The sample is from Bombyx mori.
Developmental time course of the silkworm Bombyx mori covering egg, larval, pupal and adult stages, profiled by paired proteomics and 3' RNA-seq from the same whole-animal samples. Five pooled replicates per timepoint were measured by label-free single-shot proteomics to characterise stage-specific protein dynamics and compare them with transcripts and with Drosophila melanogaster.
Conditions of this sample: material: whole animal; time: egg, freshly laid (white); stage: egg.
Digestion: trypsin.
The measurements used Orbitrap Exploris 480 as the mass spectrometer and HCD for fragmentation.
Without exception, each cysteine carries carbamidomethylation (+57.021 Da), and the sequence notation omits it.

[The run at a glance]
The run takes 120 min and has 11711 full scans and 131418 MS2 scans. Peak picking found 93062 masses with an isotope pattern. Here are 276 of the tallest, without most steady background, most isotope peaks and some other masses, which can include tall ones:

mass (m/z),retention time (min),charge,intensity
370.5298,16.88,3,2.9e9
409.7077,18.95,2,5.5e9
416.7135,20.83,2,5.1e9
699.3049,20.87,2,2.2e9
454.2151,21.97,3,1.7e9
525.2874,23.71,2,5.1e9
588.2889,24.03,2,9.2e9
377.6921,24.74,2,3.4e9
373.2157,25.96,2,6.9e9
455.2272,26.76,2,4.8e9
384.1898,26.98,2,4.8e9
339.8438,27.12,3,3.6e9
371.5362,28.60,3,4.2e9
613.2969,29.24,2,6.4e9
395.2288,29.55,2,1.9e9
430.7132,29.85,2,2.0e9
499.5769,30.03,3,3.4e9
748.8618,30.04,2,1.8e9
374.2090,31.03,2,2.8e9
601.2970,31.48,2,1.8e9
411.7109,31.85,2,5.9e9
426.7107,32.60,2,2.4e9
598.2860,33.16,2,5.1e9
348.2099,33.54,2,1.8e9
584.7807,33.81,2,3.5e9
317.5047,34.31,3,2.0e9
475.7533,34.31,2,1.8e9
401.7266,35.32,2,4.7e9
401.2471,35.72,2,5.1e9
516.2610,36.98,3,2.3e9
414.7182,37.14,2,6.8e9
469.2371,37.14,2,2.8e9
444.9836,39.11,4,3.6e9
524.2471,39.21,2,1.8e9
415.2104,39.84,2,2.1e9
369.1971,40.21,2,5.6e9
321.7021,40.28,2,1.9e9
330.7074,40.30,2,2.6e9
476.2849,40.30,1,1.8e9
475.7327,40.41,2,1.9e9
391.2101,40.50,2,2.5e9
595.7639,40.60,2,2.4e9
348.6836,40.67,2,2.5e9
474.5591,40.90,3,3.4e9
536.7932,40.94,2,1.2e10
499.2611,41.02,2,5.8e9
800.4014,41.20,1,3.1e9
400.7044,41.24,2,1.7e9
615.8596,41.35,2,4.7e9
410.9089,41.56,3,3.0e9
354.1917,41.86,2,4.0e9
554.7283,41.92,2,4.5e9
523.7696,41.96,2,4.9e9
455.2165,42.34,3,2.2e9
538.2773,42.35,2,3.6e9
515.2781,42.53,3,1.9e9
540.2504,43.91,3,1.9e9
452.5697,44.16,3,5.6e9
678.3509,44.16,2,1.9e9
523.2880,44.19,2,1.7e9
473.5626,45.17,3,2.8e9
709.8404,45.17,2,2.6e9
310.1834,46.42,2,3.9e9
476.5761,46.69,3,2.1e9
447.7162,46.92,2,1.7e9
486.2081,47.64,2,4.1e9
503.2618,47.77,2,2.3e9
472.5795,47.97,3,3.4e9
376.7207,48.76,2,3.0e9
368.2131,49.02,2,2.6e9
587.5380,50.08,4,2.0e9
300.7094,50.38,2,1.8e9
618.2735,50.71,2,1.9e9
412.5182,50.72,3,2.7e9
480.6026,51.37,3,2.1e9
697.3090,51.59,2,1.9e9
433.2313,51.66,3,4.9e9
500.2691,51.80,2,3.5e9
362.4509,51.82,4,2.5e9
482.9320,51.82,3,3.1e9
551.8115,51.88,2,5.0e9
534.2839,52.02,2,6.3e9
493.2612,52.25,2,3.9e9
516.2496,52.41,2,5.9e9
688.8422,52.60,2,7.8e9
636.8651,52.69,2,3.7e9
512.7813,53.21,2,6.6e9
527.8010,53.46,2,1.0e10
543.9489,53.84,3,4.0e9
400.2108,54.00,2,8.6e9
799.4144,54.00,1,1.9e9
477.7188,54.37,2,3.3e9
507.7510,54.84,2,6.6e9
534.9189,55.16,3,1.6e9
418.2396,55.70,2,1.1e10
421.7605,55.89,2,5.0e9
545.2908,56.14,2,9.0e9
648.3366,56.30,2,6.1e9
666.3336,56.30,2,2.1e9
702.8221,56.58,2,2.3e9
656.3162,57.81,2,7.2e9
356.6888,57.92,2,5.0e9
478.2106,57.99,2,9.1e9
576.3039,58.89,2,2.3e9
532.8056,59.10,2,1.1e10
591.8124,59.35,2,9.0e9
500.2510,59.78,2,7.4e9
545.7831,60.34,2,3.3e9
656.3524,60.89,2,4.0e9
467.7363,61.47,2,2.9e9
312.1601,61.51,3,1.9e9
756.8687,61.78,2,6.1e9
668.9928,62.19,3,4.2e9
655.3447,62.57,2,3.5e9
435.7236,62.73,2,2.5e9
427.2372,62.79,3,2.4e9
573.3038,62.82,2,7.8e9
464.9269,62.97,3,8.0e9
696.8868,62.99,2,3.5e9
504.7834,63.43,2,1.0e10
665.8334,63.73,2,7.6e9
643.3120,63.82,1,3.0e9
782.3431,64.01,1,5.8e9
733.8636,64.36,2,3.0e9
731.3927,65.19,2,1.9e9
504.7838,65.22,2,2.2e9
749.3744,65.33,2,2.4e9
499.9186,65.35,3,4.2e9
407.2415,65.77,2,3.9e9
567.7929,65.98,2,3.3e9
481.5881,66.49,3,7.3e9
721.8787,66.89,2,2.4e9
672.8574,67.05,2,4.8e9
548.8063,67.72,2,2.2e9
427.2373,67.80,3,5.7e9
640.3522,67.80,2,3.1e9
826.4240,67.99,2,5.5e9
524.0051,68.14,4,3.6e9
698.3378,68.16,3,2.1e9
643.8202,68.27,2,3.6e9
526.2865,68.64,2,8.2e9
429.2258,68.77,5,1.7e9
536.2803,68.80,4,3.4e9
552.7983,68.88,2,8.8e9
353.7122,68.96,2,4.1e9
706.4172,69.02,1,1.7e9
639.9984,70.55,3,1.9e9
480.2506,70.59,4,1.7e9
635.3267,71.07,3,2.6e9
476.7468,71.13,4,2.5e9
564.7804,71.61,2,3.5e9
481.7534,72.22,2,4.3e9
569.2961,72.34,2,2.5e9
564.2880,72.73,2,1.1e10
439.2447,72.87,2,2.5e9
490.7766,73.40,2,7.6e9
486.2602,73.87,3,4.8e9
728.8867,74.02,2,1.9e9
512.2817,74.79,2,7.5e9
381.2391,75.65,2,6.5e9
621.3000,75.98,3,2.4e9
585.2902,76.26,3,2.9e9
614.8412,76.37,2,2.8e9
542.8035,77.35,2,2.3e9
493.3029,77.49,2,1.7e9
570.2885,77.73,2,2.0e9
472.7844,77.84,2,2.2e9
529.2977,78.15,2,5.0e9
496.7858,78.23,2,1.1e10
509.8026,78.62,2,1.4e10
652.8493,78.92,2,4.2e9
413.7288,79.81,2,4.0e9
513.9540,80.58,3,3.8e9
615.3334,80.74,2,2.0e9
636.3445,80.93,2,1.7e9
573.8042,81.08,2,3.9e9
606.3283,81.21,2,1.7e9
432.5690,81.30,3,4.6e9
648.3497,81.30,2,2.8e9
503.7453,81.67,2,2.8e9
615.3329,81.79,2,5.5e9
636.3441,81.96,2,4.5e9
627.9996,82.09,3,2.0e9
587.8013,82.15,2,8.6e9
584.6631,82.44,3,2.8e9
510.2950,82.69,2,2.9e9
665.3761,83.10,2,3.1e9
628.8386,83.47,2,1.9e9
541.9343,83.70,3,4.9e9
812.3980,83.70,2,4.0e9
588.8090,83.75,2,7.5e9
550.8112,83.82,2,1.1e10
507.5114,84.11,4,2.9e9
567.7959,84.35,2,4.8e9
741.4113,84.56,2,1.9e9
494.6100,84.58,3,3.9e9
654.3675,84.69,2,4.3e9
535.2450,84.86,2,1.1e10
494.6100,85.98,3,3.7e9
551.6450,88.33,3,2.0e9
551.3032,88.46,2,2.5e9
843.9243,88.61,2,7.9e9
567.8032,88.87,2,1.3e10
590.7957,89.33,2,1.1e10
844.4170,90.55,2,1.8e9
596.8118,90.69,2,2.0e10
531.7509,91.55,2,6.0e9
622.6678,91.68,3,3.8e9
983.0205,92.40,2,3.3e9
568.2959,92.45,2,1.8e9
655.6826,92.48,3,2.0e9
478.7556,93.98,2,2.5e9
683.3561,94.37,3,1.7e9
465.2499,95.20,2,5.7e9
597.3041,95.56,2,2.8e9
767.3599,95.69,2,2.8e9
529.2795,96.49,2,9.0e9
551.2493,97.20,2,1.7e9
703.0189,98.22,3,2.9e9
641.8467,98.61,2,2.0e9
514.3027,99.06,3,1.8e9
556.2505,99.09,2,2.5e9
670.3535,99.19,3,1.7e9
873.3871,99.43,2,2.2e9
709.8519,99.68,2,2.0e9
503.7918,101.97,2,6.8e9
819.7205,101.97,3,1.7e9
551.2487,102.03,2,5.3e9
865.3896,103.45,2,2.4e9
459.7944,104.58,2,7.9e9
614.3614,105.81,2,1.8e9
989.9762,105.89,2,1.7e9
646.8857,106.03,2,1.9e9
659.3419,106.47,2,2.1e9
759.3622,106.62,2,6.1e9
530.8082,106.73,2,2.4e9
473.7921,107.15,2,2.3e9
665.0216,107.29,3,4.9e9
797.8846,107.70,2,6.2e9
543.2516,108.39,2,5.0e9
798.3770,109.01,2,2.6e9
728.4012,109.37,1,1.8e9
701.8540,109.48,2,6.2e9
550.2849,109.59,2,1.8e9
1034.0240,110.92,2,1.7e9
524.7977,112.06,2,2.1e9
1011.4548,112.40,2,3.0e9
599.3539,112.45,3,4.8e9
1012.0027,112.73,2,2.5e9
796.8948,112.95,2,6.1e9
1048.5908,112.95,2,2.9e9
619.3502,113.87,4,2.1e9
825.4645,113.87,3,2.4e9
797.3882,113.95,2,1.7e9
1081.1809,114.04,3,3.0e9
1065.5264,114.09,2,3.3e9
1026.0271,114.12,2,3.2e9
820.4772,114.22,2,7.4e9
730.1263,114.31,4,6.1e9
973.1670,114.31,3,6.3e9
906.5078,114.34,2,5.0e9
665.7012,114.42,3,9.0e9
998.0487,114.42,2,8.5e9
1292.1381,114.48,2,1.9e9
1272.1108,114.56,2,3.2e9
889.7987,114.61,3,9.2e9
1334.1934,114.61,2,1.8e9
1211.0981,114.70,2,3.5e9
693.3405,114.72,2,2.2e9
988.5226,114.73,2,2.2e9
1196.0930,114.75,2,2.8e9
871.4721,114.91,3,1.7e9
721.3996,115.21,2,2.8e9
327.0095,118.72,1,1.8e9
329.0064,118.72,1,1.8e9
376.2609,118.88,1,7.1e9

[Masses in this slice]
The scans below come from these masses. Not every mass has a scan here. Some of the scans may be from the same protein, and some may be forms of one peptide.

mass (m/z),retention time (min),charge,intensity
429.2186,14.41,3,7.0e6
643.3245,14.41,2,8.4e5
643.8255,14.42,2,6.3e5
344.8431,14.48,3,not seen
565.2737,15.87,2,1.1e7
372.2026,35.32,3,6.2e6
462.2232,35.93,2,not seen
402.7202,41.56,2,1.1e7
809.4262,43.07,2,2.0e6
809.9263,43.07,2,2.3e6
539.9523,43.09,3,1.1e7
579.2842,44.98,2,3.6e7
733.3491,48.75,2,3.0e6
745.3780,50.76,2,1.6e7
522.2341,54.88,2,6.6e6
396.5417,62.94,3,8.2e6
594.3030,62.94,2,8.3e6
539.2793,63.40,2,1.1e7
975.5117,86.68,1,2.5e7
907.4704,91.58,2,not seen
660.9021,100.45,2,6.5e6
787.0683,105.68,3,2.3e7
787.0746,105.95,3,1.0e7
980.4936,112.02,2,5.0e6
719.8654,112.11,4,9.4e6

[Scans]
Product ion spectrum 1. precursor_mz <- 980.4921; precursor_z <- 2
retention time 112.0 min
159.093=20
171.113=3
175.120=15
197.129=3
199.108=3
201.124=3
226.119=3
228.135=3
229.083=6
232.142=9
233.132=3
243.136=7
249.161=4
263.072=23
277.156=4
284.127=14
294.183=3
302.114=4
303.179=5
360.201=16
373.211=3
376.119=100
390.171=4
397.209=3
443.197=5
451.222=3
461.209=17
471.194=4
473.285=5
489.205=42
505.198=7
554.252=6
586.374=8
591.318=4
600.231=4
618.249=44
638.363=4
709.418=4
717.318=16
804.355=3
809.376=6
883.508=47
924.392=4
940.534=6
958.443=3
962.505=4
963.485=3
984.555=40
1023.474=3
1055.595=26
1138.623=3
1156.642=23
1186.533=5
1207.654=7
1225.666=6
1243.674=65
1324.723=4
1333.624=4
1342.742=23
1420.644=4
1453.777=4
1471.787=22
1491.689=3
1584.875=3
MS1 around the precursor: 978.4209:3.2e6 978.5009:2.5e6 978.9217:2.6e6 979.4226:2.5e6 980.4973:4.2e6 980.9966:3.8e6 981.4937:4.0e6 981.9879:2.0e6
Sequences that fit:
- [Acetyl]-ADM[Oxidation]IEVSTATPAELLGAGR	very high, 99%
Fragment matches: 171.113: LG internal; 175.120: y1; 199.108: TP internal; 229.083: b2; 232.142: y2; 243.136: IE internal; 263.072: DM[Oxidation] internal; 303.179: y3; 360.201: y4; 376.119: b3; 390.171: M[Oxidation]IE internal; 461.209: a4; 471.194: b4-18; 473.285: y5; 489.205: b4; 505.198: DM[Oxidation]IE internal; 554.252: b5-64; 586.374: y6; 618.249: b5; 717.318: b6; 804.355: b7; 883.508: y9; 984.555: y10; 1055.595: y11; 1138.623: y12-18; 1156.642: y12; 1225.666: y13-18; 1243.674: y13; 1324.723: y14-18; 1342.742: y14; 1453.777: y15-18; 1471.787: y15; 1584.875: y16

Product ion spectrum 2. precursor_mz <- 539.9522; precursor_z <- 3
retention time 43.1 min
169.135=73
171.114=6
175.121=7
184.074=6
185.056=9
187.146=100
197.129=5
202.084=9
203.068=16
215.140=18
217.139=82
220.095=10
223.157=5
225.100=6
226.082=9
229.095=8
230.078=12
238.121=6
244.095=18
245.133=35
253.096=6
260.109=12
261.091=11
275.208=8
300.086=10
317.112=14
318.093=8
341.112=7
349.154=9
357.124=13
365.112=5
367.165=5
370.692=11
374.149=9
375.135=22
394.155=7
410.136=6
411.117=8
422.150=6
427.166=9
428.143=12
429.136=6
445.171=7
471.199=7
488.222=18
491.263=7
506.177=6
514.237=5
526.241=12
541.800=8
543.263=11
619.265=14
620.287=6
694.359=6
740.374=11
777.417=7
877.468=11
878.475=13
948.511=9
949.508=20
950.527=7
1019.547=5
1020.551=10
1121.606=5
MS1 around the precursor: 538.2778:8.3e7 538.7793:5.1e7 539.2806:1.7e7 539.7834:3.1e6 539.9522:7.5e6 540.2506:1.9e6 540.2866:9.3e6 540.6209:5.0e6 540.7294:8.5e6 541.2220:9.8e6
Sequences that fit:
- TLEGPTAATDDATVKK	high, 90%
Fragment matches: 187.146: a2; 197.129: b2-18; 215.140: b2; 275.208: y2; 877.468: y8; 948.511: y9; 1019.547: y10

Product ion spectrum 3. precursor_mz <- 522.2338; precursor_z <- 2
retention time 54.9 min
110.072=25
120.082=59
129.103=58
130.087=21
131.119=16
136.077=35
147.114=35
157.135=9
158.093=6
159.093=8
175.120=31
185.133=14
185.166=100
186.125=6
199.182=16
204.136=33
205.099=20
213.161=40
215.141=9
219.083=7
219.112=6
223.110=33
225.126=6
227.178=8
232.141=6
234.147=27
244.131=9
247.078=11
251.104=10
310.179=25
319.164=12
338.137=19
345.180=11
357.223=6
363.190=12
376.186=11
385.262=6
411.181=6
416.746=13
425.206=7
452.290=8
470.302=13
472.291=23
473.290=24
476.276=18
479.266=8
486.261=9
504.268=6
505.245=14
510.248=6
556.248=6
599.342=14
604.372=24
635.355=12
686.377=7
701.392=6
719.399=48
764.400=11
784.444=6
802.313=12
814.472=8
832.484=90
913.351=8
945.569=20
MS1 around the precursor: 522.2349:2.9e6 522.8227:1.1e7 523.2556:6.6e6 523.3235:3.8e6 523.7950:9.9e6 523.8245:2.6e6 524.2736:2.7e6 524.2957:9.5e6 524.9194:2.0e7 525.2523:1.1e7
Sequences that fit:
- IQDMMDYK	high, 90%
Fragment matches: 129.103: y1-18; 130.087: y1-17; 136.077: Y immonium; 147.114: y1; 225.126: b2-17; 310.179: y2; 425.206: y3; 556.248: y4; 802.313: y6; 913.351: y7-17
Likely co-fragmented peptide: VLLDKLESK, 2+, precursor 522.82. Ions: 213.161: b2; 234.147: y2; 363.190: y3; 476.276: y4; 604.372: y5; 719.399: y6; 832.484: y7; 945.569: y8

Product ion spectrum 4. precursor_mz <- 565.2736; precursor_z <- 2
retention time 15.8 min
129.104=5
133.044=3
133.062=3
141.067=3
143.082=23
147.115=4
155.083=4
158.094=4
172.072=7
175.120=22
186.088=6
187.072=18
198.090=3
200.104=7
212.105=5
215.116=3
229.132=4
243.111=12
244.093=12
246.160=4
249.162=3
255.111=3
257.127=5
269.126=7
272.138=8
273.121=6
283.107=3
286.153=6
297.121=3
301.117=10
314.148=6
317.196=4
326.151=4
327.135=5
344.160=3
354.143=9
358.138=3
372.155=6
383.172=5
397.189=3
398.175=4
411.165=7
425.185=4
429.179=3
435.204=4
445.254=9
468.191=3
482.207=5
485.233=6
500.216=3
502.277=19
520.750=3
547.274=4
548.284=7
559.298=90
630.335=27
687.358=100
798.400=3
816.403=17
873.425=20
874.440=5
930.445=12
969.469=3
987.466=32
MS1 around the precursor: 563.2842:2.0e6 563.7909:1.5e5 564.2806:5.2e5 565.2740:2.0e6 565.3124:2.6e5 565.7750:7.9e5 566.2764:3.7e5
Sequences that fit:
- AAGGGEGAGGGAAAR	very high, 99%
Fragment matches: 143.082: b2; 158.094: y1-17; 172.072: GGG internal; 175.120: y1; 186.088: AGG internal; 187.072: GE internal; 200.104: b3; 229.132: y2-17; 243.111: AGGG internal; 244.093: GGE internal; 246.160: y2; 257.127: b4; 286.153: a5; 301.117: GGGE internal; 314.148: b5; 317.196: y3; 425.185: b6-18; 445.254: y5; 482.207: b7-18; 485.233: y13-18^2; 500.216: b7; 502.277: y6; 520.750: y14-18^2; 559.298: y7; 630.335: y8; 687.358: y9; 816.403: y10; 873.425: y11; 930.445: y12; 987.466: y13

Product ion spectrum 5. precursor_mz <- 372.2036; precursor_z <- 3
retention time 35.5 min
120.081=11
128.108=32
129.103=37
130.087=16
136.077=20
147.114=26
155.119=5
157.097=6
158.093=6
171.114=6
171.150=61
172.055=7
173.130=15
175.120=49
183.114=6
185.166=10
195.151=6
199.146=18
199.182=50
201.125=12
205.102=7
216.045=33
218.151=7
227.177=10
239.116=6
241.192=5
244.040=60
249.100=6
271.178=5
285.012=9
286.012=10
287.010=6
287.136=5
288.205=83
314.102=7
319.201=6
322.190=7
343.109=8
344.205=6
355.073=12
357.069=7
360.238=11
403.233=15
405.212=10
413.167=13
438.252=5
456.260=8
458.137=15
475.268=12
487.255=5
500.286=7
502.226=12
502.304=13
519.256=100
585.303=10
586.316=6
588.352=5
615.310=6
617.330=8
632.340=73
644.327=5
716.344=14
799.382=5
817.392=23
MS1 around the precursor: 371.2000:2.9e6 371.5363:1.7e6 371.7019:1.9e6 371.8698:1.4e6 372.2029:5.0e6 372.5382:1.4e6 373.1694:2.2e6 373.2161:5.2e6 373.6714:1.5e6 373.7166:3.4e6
Sequences that fit:
- VVVTMEHTAK	very high, 99%
Fragment matches: 129.103: y1-18; 130.087: y1-17; 147.114: y1; 171.150: a2; 199.146: b2; 201.125: y2-17; 218.151: y2; 319.201: y3; 438.252: y4-18; 456.260: y4; 585.303: y5; 716.344: y6; 799.382: y7-18; 817.392: y7

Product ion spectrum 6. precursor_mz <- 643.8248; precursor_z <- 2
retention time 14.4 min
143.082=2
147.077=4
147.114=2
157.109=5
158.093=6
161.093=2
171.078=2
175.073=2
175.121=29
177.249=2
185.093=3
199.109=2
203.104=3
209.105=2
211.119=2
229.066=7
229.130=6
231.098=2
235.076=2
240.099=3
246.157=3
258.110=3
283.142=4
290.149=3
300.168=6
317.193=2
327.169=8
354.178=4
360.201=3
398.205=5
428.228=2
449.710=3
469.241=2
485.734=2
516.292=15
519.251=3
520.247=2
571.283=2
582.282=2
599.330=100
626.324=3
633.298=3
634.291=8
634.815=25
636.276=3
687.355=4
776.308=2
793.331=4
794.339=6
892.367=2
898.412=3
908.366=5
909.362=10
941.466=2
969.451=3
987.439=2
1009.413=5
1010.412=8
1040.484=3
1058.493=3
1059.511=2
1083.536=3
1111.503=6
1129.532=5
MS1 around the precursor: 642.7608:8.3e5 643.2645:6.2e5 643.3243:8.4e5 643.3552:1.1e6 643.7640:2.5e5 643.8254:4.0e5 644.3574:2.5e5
Sequences that fit:
- RAAGGGEGAGGGAAAR picked at isotope +1	high, 90%
Fragment matches: 157.109: y1-18; 158.093: y1-17; 175.121: y1; 211.119: b2-17; 229.130: y2-17; 240.099: EGA-18 internal; 246.157: y2; 258.110: EGA internal; 300.168: y3-17; 317.193: y3; 428.228: y5-17; 449.710: b12^2; 634.815: precursor-17^2; 687.355: y9; 898.412: b12; 969.451: b13; 1040.484: b14; 1058.493: y14; 1129.532: y15

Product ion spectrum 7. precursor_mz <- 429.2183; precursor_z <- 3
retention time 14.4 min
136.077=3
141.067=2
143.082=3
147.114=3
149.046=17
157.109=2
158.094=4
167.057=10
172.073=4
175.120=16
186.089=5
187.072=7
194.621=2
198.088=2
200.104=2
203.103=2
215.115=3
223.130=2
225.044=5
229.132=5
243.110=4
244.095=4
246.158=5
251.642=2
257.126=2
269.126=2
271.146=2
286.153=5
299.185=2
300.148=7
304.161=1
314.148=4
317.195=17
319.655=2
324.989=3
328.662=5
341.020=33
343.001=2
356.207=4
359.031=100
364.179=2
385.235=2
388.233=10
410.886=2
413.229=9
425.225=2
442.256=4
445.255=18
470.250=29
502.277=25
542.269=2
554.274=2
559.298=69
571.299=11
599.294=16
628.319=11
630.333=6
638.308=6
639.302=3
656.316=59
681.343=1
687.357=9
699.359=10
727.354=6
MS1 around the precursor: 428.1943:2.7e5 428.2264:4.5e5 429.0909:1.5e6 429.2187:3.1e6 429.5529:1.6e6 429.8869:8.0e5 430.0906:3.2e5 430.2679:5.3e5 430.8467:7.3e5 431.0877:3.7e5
Relative to scan 4, the neutral mass is about 156.10 Da heavier. Shared peaks include that scan's y1, y2, y3, y5, y6, y7, y8 and y9. Shifted by that mass: that scan's b2 to 299.185 (b3 here), b3 to 356.207 (b4 here), b4 to 413.229 (b5 here), b5 to 470.250 (b6 here), b7 to 656.316 (b8 here).
Sequences that fit:
- RAAGGGEGAGGGAAAR	very high, 99%
Fragment matches: 143.082: AA internal; 157.109: y1-18; 158.094: y1-17; 172.073: GGG internal; 175.120: y1; 186.089: AGG internal; 187.072: GE internal; 194.621: y4^2; 200.104: AAG internal; 223.130: y5^2; 229.132: y2-17; 243.110: AGGG internal; 244.095: GGE internal; 246.158: y2; 251.642: y6^2; 257.126: AAGG internal; 299.185: b3; 300.148: b7^2; 317.195: y3; 319.655: b8-18^2; 328.662: b8^2; 356.207: b4; 364.179: b9^2; 385.235: a5; 388.233: y4; 413.229: b5; 442.256: a6; 445.255: y5; 470.250: b6; 502.277: y6; 542.269: y7-17; 559.298: y7; 571.299: a7; 599.294: b7; 628.319: a8; 630.333: y8; 638.308: b8-18; 656.316: b8; 687.357: y9; 699.359: a9; 727.354: b9

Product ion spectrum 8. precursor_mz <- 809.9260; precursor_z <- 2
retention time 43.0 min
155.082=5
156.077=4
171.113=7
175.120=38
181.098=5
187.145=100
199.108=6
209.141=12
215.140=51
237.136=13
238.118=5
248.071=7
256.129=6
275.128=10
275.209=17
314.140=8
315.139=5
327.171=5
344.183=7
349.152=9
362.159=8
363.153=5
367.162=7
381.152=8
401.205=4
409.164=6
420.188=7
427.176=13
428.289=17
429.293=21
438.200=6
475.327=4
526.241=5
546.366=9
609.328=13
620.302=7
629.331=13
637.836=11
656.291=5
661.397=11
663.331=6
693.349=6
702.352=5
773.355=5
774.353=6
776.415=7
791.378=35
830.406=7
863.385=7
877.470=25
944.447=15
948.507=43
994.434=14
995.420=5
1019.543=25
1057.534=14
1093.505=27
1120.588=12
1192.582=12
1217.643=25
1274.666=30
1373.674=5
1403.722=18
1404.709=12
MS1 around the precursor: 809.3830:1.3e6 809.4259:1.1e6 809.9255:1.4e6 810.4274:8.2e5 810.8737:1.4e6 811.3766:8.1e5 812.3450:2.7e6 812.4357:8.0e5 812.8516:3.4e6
Sequences that fit:
- TLEGPTAATDDATVKK picked at isotope +1	very high, 99%
Fragment matches: 155.082: GP internal; 171.113: PT-28 internal; 181.098: PT-18 internal; 187.145: a2; 199.108: PT internal; 215.140: b2; 238.118: GPT-18 internal; 256.129: GPT internal; 275.209: y2; 327.171: GPTA internal; 344.183: b3; 401.205: b4; 475.327: y4; 546.366: y5; 609.328: y12^2; 629.331: y13-17^2; 637.836: y13^2; 661.397: y6; 693.349: y14-18^2; 702.352: y14^2; 776.415: y7; 877.470: y8; 948.507: y9; 1019.543: y10; 1120.588: y11; 1217.643: y12; 1274.666: y13; 1403.722: y14

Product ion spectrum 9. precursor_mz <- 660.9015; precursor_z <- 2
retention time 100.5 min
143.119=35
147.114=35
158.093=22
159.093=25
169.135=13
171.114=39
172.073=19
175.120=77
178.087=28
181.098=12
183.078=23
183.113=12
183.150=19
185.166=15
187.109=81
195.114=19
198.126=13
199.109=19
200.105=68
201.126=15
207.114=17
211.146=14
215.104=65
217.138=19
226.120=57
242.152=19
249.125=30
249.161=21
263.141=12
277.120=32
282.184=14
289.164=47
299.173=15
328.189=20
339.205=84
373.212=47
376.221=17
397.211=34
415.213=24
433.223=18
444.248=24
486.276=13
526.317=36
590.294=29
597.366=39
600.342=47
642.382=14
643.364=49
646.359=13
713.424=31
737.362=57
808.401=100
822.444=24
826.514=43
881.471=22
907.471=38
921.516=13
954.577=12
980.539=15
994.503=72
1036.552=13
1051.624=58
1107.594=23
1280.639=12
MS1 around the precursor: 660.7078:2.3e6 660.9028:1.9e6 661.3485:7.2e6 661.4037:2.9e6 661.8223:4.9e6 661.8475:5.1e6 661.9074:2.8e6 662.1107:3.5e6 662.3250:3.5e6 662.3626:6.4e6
Sequences that fit:
- GLVPQLIGVAPEK	very high, 99%
Fragment matches: 143.119: a2; 147.114: y1; 171.114: b2; 339.205: PQL internal; 373.212: y3; 397.211: VAPE internal; 444.248: y4; 526.317: y10^2; 600.342: y6; 713.424: y7; 826.514: y8; 954.577: y9; 1051.624: y10
Likely co-fragmented peptide: DVLSVAFSVDNR, 2+, precursor 661.35. Ions: 175.120: y1; 215.104: b2; 289.164: y2; 328.189: b3; 590.294: y5; 737.362: y6; 808.401: y7; 907.471: y8; 994.503: y9; 1107.594: y10

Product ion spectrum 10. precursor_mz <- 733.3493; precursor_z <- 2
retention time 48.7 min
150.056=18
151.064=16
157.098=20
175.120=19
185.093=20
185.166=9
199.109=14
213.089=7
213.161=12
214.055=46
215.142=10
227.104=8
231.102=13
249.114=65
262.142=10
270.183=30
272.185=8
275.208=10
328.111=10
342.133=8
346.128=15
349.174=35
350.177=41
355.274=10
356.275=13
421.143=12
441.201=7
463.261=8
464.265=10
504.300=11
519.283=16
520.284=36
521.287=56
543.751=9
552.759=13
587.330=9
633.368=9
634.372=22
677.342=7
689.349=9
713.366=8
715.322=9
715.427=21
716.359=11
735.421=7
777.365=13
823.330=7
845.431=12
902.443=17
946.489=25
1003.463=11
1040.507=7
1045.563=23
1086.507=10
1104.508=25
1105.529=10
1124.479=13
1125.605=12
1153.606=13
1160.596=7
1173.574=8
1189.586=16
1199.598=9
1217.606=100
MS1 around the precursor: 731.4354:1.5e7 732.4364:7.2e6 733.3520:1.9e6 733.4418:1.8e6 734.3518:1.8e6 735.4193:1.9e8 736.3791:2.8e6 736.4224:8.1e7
Sequences that fit:
- TM[Oxidation]GDVTRPETITE	very high, 99%
Fragment matches: 185.093: b2-64; 231.102: y2-18; 249.114: y2; 421.143: b4; 543.751: b10-18^2; 552.759: b10^2; 689.349: y6; 713.366: b7-64; 777.365: b7; 946.489: y8; 1003.463: b9; 1040.507: b10-64; 1045.563: y9; 1086.507: b10-18; 1104.508: b10; 1160.596: y10; 1199.598: y11-18; 1217.606: b11

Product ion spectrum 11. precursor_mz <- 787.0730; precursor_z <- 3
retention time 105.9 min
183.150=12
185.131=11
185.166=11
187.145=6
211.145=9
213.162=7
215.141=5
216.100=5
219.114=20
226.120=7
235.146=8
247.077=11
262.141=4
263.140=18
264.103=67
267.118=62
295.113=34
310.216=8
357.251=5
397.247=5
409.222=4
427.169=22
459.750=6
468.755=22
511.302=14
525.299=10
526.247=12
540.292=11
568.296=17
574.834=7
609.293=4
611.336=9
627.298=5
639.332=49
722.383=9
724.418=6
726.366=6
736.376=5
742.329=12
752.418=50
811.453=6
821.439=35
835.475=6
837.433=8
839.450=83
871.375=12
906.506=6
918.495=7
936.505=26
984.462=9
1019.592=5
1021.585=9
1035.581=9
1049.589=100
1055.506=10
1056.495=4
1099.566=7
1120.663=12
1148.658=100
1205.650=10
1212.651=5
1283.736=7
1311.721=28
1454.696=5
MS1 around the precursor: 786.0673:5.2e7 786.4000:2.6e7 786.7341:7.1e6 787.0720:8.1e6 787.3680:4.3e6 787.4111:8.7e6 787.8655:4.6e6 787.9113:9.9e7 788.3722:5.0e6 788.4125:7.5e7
Sequences that fit:
- ALLADTHLALGEVALESETYDK	high, 90%
Fragment matches: 185.131: b2; 262.141: y2; 526.247: y4; 722.383: b7; 742.329: y6; 835.475: b8; 871.375: y7; 906.506: b9; 984.462: y8; 1019.592: b10; 1055.506: y9; 1205.650: b12

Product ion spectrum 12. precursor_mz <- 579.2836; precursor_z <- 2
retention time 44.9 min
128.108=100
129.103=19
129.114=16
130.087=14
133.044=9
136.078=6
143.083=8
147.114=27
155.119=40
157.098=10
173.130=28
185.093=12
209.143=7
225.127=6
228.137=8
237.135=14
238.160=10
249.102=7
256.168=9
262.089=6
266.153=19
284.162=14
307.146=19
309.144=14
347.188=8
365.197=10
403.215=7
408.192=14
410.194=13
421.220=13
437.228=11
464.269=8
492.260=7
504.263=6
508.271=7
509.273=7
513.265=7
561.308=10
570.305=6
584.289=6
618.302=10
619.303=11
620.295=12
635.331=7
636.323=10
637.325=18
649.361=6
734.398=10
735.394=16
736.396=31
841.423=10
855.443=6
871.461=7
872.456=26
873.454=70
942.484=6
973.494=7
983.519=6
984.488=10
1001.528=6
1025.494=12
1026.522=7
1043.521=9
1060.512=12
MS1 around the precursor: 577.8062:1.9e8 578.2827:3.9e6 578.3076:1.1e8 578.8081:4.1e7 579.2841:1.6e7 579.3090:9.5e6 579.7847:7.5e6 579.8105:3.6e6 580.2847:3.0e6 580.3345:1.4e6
Sequences that fit: none found

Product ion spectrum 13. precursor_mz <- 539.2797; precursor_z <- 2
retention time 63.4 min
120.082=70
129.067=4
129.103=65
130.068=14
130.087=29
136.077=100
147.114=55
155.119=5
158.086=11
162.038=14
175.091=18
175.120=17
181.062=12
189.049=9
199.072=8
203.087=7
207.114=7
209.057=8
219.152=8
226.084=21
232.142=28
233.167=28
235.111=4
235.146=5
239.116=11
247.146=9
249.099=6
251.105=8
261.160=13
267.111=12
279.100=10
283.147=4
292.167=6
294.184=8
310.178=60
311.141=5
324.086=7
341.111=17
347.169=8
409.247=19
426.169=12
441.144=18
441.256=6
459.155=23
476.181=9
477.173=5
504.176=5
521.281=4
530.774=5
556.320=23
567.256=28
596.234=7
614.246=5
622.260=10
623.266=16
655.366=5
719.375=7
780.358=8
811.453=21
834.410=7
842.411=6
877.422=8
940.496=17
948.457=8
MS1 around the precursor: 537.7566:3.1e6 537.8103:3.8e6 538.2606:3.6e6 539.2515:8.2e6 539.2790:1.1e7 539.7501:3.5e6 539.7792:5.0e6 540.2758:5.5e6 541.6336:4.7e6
Sequences that fit:
- HEGVFGLYR	very high, 99%
Fragment matches: 120.082: F immonium; 136.077: Y immonium; 175.120: y1; 239.116: a2; 249.099: b2-18; 267.111: b2; 530.774: precursor-17^2; 655.366: y5; 811.453: y7; 940.496: y8

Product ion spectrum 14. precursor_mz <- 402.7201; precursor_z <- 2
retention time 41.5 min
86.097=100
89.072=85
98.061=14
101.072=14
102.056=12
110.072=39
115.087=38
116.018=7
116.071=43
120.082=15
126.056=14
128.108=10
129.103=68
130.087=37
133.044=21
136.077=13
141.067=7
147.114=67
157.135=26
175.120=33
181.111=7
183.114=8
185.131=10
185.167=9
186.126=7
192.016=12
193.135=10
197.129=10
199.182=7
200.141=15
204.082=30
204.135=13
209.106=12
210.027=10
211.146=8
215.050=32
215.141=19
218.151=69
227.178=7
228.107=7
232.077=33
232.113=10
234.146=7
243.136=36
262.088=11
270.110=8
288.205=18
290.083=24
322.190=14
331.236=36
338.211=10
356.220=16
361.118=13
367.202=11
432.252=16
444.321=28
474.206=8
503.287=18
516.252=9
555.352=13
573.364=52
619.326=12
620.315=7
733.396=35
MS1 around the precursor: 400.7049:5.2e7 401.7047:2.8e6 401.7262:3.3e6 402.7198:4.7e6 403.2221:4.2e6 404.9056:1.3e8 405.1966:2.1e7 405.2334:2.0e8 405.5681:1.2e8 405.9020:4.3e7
Sequences that fit:
- ACELLAK	very high, 99%
Fragment matches: 86.097: L/I immonium; 102.056: E immonium; 129.103: y1-18; 130.087: y1-17; 133.044: C(cam) immonium; 147.114: y1; 200.141: y2-18; 204.082: a2; 218.151: y2; 232.077: b2; 331.236: y3; 338.211: ELL-18 internal; 356.220: ELL internal; 361.118: b3; 367.202: y6^2; 444.321: y4; 474.206: b4; 516.252: CELL internal; 555.352: y5-18; 573.364: y5; 733.396: y6

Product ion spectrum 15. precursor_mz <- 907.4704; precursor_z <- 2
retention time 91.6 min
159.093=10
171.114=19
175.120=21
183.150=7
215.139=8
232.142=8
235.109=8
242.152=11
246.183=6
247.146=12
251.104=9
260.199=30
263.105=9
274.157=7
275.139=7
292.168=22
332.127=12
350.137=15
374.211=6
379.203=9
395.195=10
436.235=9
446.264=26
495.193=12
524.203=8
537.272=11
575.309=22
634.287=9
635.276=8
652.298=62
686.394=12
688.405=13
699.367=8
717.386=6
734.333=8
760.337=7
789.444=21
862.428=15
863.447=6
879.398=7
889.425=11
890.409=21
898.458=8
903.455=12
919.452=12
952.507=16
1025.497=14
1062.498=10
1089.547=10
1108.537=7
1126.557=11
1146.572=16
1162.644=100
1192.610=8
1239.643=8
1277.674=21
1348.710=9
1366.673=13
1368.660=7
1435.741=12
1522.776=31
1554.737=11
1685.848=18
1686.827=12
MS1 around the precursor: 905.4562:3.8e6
Sequences that fit:
- KYSSADPLYTIEGEIK	very high, 99%
Fragment matches: 215.139: TI internal; 251.104: YS internal; 260.199: y2; 274.157: b2-18; 275.139: b2-17; 292.168: b2; 374.211: PLY internal; 379.203: b3; 446.264: y4; 537.272: b5; 575.309: y5; 634.287: b6-18; 635.276: b6-17; 652.298: b6; 717.386: PLYTIE internal; 789.444: y7; 862.428: b8; 898.458: precursor-18^2; 952.507: y8; 1025.497: b9; 1108.537: b10-18; 1126.557: b10; 1162.644: y10; 1239.643: b11; 1277.674: y11; 1348.710: y12; 1435.741: y13; 1522.776: y14; 1554.737: b14; 1685.848: y15

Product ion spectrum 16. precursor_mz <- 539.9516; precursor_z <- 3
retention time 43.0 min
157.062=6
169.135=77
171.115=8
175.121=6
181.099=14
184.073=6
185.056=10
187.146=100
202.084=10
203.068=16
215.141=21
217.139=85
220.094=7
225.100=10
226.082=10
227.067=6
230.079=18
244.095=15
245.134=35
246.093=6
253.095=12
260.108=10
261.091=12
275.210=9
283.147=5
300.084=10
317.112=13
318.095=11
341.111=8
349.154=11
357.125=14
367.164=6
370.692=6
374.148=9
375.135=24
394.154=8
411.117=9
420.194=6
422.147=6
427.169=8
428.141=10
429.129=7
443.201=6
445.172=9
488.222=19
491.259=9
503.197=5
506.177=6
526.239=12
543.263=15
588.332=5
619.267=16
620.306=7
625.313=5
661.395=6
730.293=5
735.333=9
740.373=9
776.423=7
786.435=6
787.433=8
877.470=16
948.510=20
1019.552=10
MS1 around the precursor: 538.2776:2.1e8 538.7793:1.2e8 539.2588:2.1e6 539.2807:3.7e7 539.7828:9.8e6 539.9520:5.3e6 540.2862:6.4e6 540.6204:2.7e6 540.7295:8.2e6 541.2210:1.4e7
The same precursor as scan 2 and at about the same time. Recurring here: scan 2's b2, y2, y8, y9 and y10.
Sequences that fit:
- TLEGPTAATDDATVKK	high, 90%
Fragment matches: 187.146: a2; 215.141: b2; 275.210: y2; 661.395: y6; 776.423: y7; 877.470: y8; 948.510: y9; 1019.552: y10

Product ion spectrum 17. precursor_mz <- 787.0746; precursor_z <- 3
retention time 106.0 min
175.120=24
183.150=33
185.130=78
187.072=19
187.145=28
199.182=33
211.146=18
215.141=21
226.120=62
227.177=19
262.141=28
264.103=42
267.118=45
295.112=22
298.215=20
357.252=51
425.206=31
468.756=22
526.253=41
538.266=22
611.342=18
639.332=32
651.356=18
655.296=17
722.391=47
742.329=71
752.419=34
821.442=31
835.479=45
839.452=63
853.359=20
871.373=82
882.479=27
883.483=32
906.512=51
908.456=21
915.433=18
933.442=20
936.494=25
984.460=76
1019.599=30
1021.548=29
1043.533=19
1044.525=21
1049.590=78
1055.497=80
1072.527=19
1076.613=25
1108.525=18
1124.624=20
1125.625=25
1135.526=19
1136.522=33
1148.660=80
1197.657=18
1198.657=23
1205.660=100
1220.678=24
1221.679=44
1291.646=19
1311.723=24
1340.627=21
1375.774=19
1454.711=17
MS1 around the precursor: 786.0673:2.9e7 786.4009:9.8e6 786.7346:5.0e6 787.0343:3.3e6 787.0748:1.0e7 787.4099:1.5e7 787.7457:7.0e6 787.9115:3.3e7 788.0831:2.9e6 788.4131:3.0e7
The same precursor as scan 11 and at about the same time. Recurring here: that scan's b10, b12, y2, y4, y6, y7, y8 and y9.
Sequences that fit:
- ALLADTHLALGEVALESETYDK	very high, 99%
Fragment matches: 185.130: b2; 262.141: y2; 298.215: b3; 425.206: y3; 526.253: y4; 655.296: y5; 722.391: b7; 742.329: y6; 835.479: b8; 853.359: y7-18; 871.373: y7; 906.512: b9; 984.460: y8; 1019.599: b10; 1055.497: y9; 1076.613: b11; 1205.660: b12; 1340.627: y12; 1375.774: b14

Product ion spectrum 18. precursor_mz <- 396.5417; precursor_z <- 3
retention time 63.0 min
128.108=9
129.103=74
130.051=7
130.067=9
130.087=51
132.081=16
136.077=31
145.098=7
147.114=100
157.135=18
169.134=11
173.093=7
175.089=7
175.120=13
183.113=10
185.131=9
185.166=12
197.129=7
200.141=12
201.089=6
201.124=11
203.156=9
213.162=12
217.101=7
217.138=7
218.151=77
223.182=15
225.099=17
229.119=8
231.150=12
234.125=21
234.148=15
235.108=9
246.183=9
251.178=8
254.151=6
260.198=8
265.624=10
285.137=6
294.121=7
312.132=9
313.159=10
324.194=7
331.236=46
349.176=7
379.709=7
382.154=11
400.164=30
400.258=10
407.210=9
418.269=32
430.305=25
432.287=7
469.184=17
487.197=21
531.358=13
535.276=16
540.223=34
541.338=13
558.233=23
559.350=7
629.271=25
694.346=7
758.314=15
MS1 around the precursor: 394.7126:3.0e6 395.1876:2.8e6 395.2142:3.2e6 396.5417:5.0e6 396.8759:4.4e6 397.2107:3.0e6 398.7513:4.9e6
Sequences that fit:
- DFHSAAEVLAK	very high, 99%
Fragment matches: 129.103: y1-18; 130.087: y1-17; 147.114: y1; 157.135: LA-28 internal; 173.093: AE-28 internal; 185.131: LA internal; 185.166: VL-28 internal; 200.141: y2-18; 201.089: AE internal; 201.124: y2-17; 213.162: VL internal; 218.151: y2; 225.099: HS internal; 229.119: EV internal; 235.108: a2; 285.137: FH internal; 331.236: y3; 382.154: b3-18; 400.164: b3; 430.305: y4; 469.184: b4-18; 487.197: b4; 540.223: b5-18; 541.338: y5-18; 558.233: b5; 559.350: y5; 629.271: b6; 758.314: b7

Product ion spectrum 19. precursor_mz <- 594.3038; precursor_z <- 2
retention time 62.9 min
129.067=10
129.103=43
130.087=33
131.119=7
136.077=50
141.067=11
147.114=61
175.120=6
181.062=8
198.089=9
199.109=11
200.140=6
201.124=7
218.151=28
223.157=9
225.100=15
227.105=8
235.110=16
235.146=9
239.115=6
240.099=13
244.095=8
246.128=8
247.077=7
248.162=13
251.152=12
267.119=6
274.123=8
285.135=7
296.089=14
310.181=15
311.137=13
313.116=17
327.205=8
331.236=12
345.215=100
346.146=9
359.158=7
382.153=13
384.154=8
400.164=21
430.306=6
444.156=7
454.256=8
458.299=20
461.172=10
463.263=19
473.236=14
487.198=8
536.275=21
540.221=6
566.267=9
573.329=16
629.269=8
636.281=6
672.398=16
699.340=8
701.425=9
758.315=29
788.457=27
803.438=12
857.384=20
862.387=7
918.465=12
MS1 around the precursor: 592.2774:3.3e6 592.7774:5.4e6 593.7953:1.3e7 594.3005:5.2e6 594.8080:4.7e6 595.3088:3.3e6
Same neutral mass as scan 18, at another charge and at about the same time. The peaks in common include scan 18's b3, b4, b6, b7, y1, y2, y3 and y4.
Sequences that fit:
- DFHSAAEVLAK	high, 90%
Fragment matches: 129.103: y1-18; 130.087: y1-17; 147.114: y1; 200.140: y2-18; 201.124: y2-17; 218.151: y2; 235.110: a2; 331.236: y3; 359.158: SAAE internal; 382.153: b3-18; 400.164: b3; 430.306: y4; 454.256: y9-18^2; 463.263: y9^2; 487.198: b4; 540.221: b5-18; 629.269: b6; 701.425: y7; 758.315: b7; 788.457: y8; 857.384: b8

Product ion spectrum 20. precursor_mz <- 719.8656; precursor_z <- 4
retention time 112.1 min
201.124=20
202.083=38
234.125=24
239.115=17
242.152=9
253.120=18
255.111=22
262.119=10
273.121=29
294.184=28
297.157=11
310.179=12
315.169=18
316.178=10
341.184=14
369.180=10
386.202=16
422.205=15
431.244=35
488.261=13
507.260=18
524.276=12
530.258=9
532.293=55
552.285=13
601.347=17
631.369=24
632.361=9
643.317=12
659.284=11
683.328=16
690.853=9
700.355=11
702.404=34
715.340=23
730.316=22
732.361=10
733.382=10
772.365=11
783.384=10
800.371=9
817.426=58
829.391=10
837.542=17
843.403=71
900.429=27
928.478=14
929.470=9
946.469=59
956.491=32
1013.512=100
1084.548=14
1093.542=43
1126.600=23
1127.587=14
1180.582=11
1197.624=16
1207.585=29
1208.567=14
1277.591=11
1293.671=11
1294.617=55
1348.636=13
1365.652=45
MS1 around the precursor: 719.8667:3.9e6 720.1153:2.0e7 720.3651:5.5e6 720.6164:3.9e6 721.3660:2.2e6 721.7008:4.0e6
Sequences that fit:
- IAETHYQIGLANSLASNFEDAVTHFK	very high, 99%
Fragment matches: 201.124: SL internal; 202.083: NS internal; 234.125: NF-28 internal; 239.115: TH internal; 242.152: QI internal; 255.111: ANS-18 internal; 262.119: NF internal; 273.121: ANS internal; 294.184: y2; 297.157: NSL-18 internal; 315.169: NSL internal; 422.205: b7^2; 431.244: y3; 507.260: b9^2; 532.293: y4; 552.285: b5; 631.369: y5; 683.328: y12^2; 690.853: b13-18^2; 702.404: y6; 715.340: b6; 783.384: y14^2; 817.426: y7; 843.403: b7; 946.469: y8; 956.491: b8; 1013.512: b9; 1093.542: y9; 1126.600: b10; 1197.624: b11; 1207.585: y10; 1277.591: y11-17; 1293.671: b12-18; 1294.617: y11; 1348.636: y12-17; 1365.652: y12

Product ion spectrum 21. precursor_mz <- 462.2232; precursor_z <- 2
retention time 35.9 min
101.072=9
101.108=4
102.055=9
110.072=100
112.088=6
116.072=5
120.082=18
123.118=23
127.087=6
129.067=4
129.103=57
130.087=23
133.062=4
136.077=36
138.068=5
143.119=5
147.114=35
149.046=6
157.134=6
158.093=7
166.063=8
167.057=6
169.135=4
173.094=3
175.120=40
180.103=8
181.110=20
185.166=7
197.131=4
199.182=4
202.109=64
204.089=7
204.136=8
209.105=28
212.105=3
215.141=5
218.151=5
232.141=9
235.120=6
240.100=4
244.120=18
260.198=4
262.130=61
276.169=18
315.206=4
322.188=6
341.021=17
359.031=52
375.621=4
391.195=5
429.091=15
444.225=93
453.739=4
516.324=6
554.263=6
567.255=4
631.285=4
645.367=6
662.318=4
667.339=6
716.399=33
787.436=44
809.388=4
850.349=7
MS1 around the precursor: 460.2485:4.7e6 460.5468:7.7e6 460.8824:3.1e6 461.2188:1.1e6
Sequences that fit: not identified

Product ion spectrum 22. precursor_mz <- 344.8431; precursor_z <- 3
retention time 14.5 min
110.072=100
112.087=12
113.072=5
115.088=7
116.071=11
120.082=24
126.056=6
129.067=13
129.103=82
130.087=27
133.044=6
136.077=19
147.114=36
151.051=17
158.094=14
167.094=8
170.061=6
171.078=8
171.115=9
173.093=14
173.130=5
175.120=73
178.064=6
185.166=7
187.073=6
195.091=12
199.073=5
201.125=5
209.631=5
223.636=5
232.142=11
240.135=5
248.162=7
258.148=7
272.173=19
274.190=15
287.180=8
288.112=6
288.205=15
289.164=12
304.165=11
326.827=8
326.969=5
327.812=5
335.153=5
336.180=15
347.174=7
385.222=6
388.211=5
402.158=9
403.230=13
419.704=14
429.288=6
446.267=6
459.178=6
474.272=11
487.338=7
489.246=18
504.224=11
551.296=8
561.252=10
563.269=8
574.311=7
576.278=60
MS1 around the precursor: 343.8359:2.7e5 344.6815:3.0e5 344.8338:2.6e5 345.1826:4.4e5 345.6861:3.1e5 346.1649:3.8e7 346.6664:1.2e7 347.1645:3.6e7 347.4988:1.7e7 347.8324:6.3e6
Sequences that fit: no confident match

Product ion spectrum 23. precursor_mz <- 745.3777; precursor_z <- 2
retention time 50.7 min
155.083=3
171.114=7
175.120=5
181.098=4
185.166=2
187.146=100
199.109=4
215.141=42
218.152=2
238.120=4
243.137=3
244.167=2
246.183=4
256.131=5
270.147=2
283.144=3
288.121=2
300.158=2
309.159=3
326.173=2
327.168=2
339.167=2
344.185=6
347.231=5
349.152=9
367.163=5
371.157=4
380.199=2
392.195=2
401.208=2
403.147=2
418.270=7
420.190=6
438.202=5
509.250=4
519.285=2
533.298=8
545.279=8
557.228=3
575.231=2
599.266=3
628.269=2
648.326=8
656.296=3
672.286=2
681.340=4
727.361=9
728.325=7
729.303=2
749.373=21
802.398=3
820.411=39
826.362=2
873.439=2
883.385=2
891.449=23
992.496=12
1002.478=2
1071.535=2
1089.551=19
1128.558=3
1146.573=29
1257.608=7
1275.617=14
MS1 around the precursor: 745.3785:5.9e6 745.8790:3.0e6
Relative to scan 16, the neutral mass is about 128.09 Da lighter. Shared peaks include that scan's b2. Moved by the same mass: that scan's y6 to 533.298 (y5 here), y7 to 648.326 (y6 here), y8 to 749.373 (y7 here), y9 to 820.411 (y8 here), y10 to 891.449 (y9 here).
Sequences that fit:
- TLEGPTAATDDATVK	very high, 99%
Fragment matches: 155.083: GP internal; 171.114: PT-28 internal; 181.098: PT-18 internal; 187.146: a2; 199.109: PT internal; 215.141: b2; 238.120: GPT-18 internal; 243.137: LE internal; 246.183: y2; 256.131: GPT internal; 270.147: PTA internal; 288.121: ATD internal; 300.158: LEG internal; 326.173: b3-18; 327.168: GPTA internal; 344.185: b3; 347.231: y3; 401.208: b4; 403.147: ATDD internal; 418.270: y4; 533.298: y5; 545.279: y11^2; 648.326: y6; 749.373: y7; 802.398: y8-18; 820.411: y8; 873.439: y9-18; 891.449: y9; 992.496: y10; 1071.535: y11-18; 1089.551: y11; 1128.558: y12-18; 1146.573: y12; 1257.608: y13-18; 1275.617: y13

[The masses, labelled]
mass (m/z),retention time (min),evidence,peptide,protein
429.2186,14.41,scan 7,RAAGGGEGAGGGAAAR,Tetratricopeptide SHNi-TPR domain-containing protein (A0A8R2ALJ9)
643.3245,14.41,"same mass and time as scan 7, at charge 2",RAAGGGEGAGGGAAAR,Tetratricopeptide SHNi-TPR domain-containing protein (A0A8R2ALJ9)
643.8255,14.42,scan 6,RAAGGGEGAGGGAAAR picked at isotope +1,Tetratricopeptide SHNi-TPR domain-containing protein (A0A8R2ALJ9)
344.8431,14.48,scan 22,unassigned,-
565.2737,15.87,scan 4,AAGGGEGAGGGAAAR,Tetratricopeptide SHNi-TPR domain-containing protein (A0A8R2ALJ9)
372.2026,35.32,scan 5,VVVTMEHTAK,Succinyl-CoA:3-ketoacid-coenzyme A transferase (A0A8R2C940)
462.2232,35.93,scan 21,unassigned,-
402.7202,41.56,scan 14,ACELLAK,Tetratricopeptide SHNi-TPR domain-containing protein (A0A8R2ALJ9)
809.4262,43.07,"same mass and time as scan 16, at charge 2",TLEGPTAATDDATVKK,Tetratricopeptide SHNi-TPR domain-containing protein (A0A8R2ALJ9)
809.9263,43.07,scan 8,TLEGPTAATDDATVKK picked at isotope +1,Tetratricopeptide SHNi-TPR domain-containing protein (A0A8R2ALJ9)
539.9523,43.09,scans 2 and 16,TLEGPTAATDDATVKK,Tetratricopeptide SHNi-TPR domain-containing protein (A0A8R2ALJ9)
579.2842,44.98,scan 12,unassigned,-
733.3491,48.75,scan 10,TM[Oxidation]GDVTRPETITE,Succinyl-CoA:3-ketoacid-coenzyme A transferase (A0A8R2C940)
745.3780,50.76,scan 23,TLEGPTAATDDATVK,Tetratricopeptide SHNi-TPR domain-containing protein (A0A8R2ALJ9)
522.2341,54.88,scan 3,IQDMMDYK,Tetratricopeptide SHNi-TPR domain-containing protein (A0A8R2ALJ9)
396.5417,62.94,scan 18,DFHSAAEVLAK,Tetratricopeptide SHNi-TPR domain-containing protein (A0A8R2ALJ9)
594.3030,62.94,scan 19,DFHSAAEVLAK,Tetratricopeptide SHNi-TPR domain-containing protein (A0A8R2ALJ9)
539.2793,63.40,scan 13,HEGVFGLYR,EF-hand domain-containing protein (A0A8R2ANR2)
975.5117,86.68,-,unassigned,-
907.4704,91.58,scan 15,KYSSADPLYTIEGEIK,Tetratricopeptide SHNi-TPR domain-containing protein (A0A8R2ALJ9)
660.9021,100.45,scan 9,GLVPQLIGVAPEK,EF-hand domain-containing protein (A0A8R2ANR2)
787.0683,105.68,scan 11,ALLADTHLALGEVALESETYDK,Tetratricopeptide SHNi-TPR domain-containing protein (A0A8R2ALJ9)
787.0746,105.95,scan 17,ALLADTHLALGEVALESETYDK,Tetratricopeptide SHNi-TPR domain-containing protein (A0A8R2ALJ9)
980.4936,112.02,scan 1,[Acetyl]-ADM[Oxidation]IEVSTATPAELLGAGR,Tetratricopeptide SHNi-TPR domain-containing protein (A0A8R2ALJ9)
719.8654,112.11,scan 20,IAETHYQIGLANSLASNFEDAVTHFK,Tetratricopeptide SHNi-TPR domain-containing protein (A0A8R2ALJ9)

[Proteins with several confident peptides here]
- Scans 1, 2, 3, 4, 6, 7, 8, 11, 14, 15, 16, 17, 18, 19, 20 and 23: 11 peptides of Tetratricopeptide SHNi-TPR domain-containing protein (A0A8R2ALJ9). These scans cover residues 2-20, 27-44, 199-236, 259-284, 296-326 and 339-346 of its 408 residues.
- Scans 5 and 10: 2 peptides of Succinyl-CoA:3-ketoacid-coenzyme A transferase (A0A8R2C940). These scans cover residues 427-436 and 504-516 of its 516 residues.
- Scans 9 and 13: 2 peptides of EF-hand domain-containing protein (A0A8R2ANR2). These scans cover residues 397-418 of its 682 residues.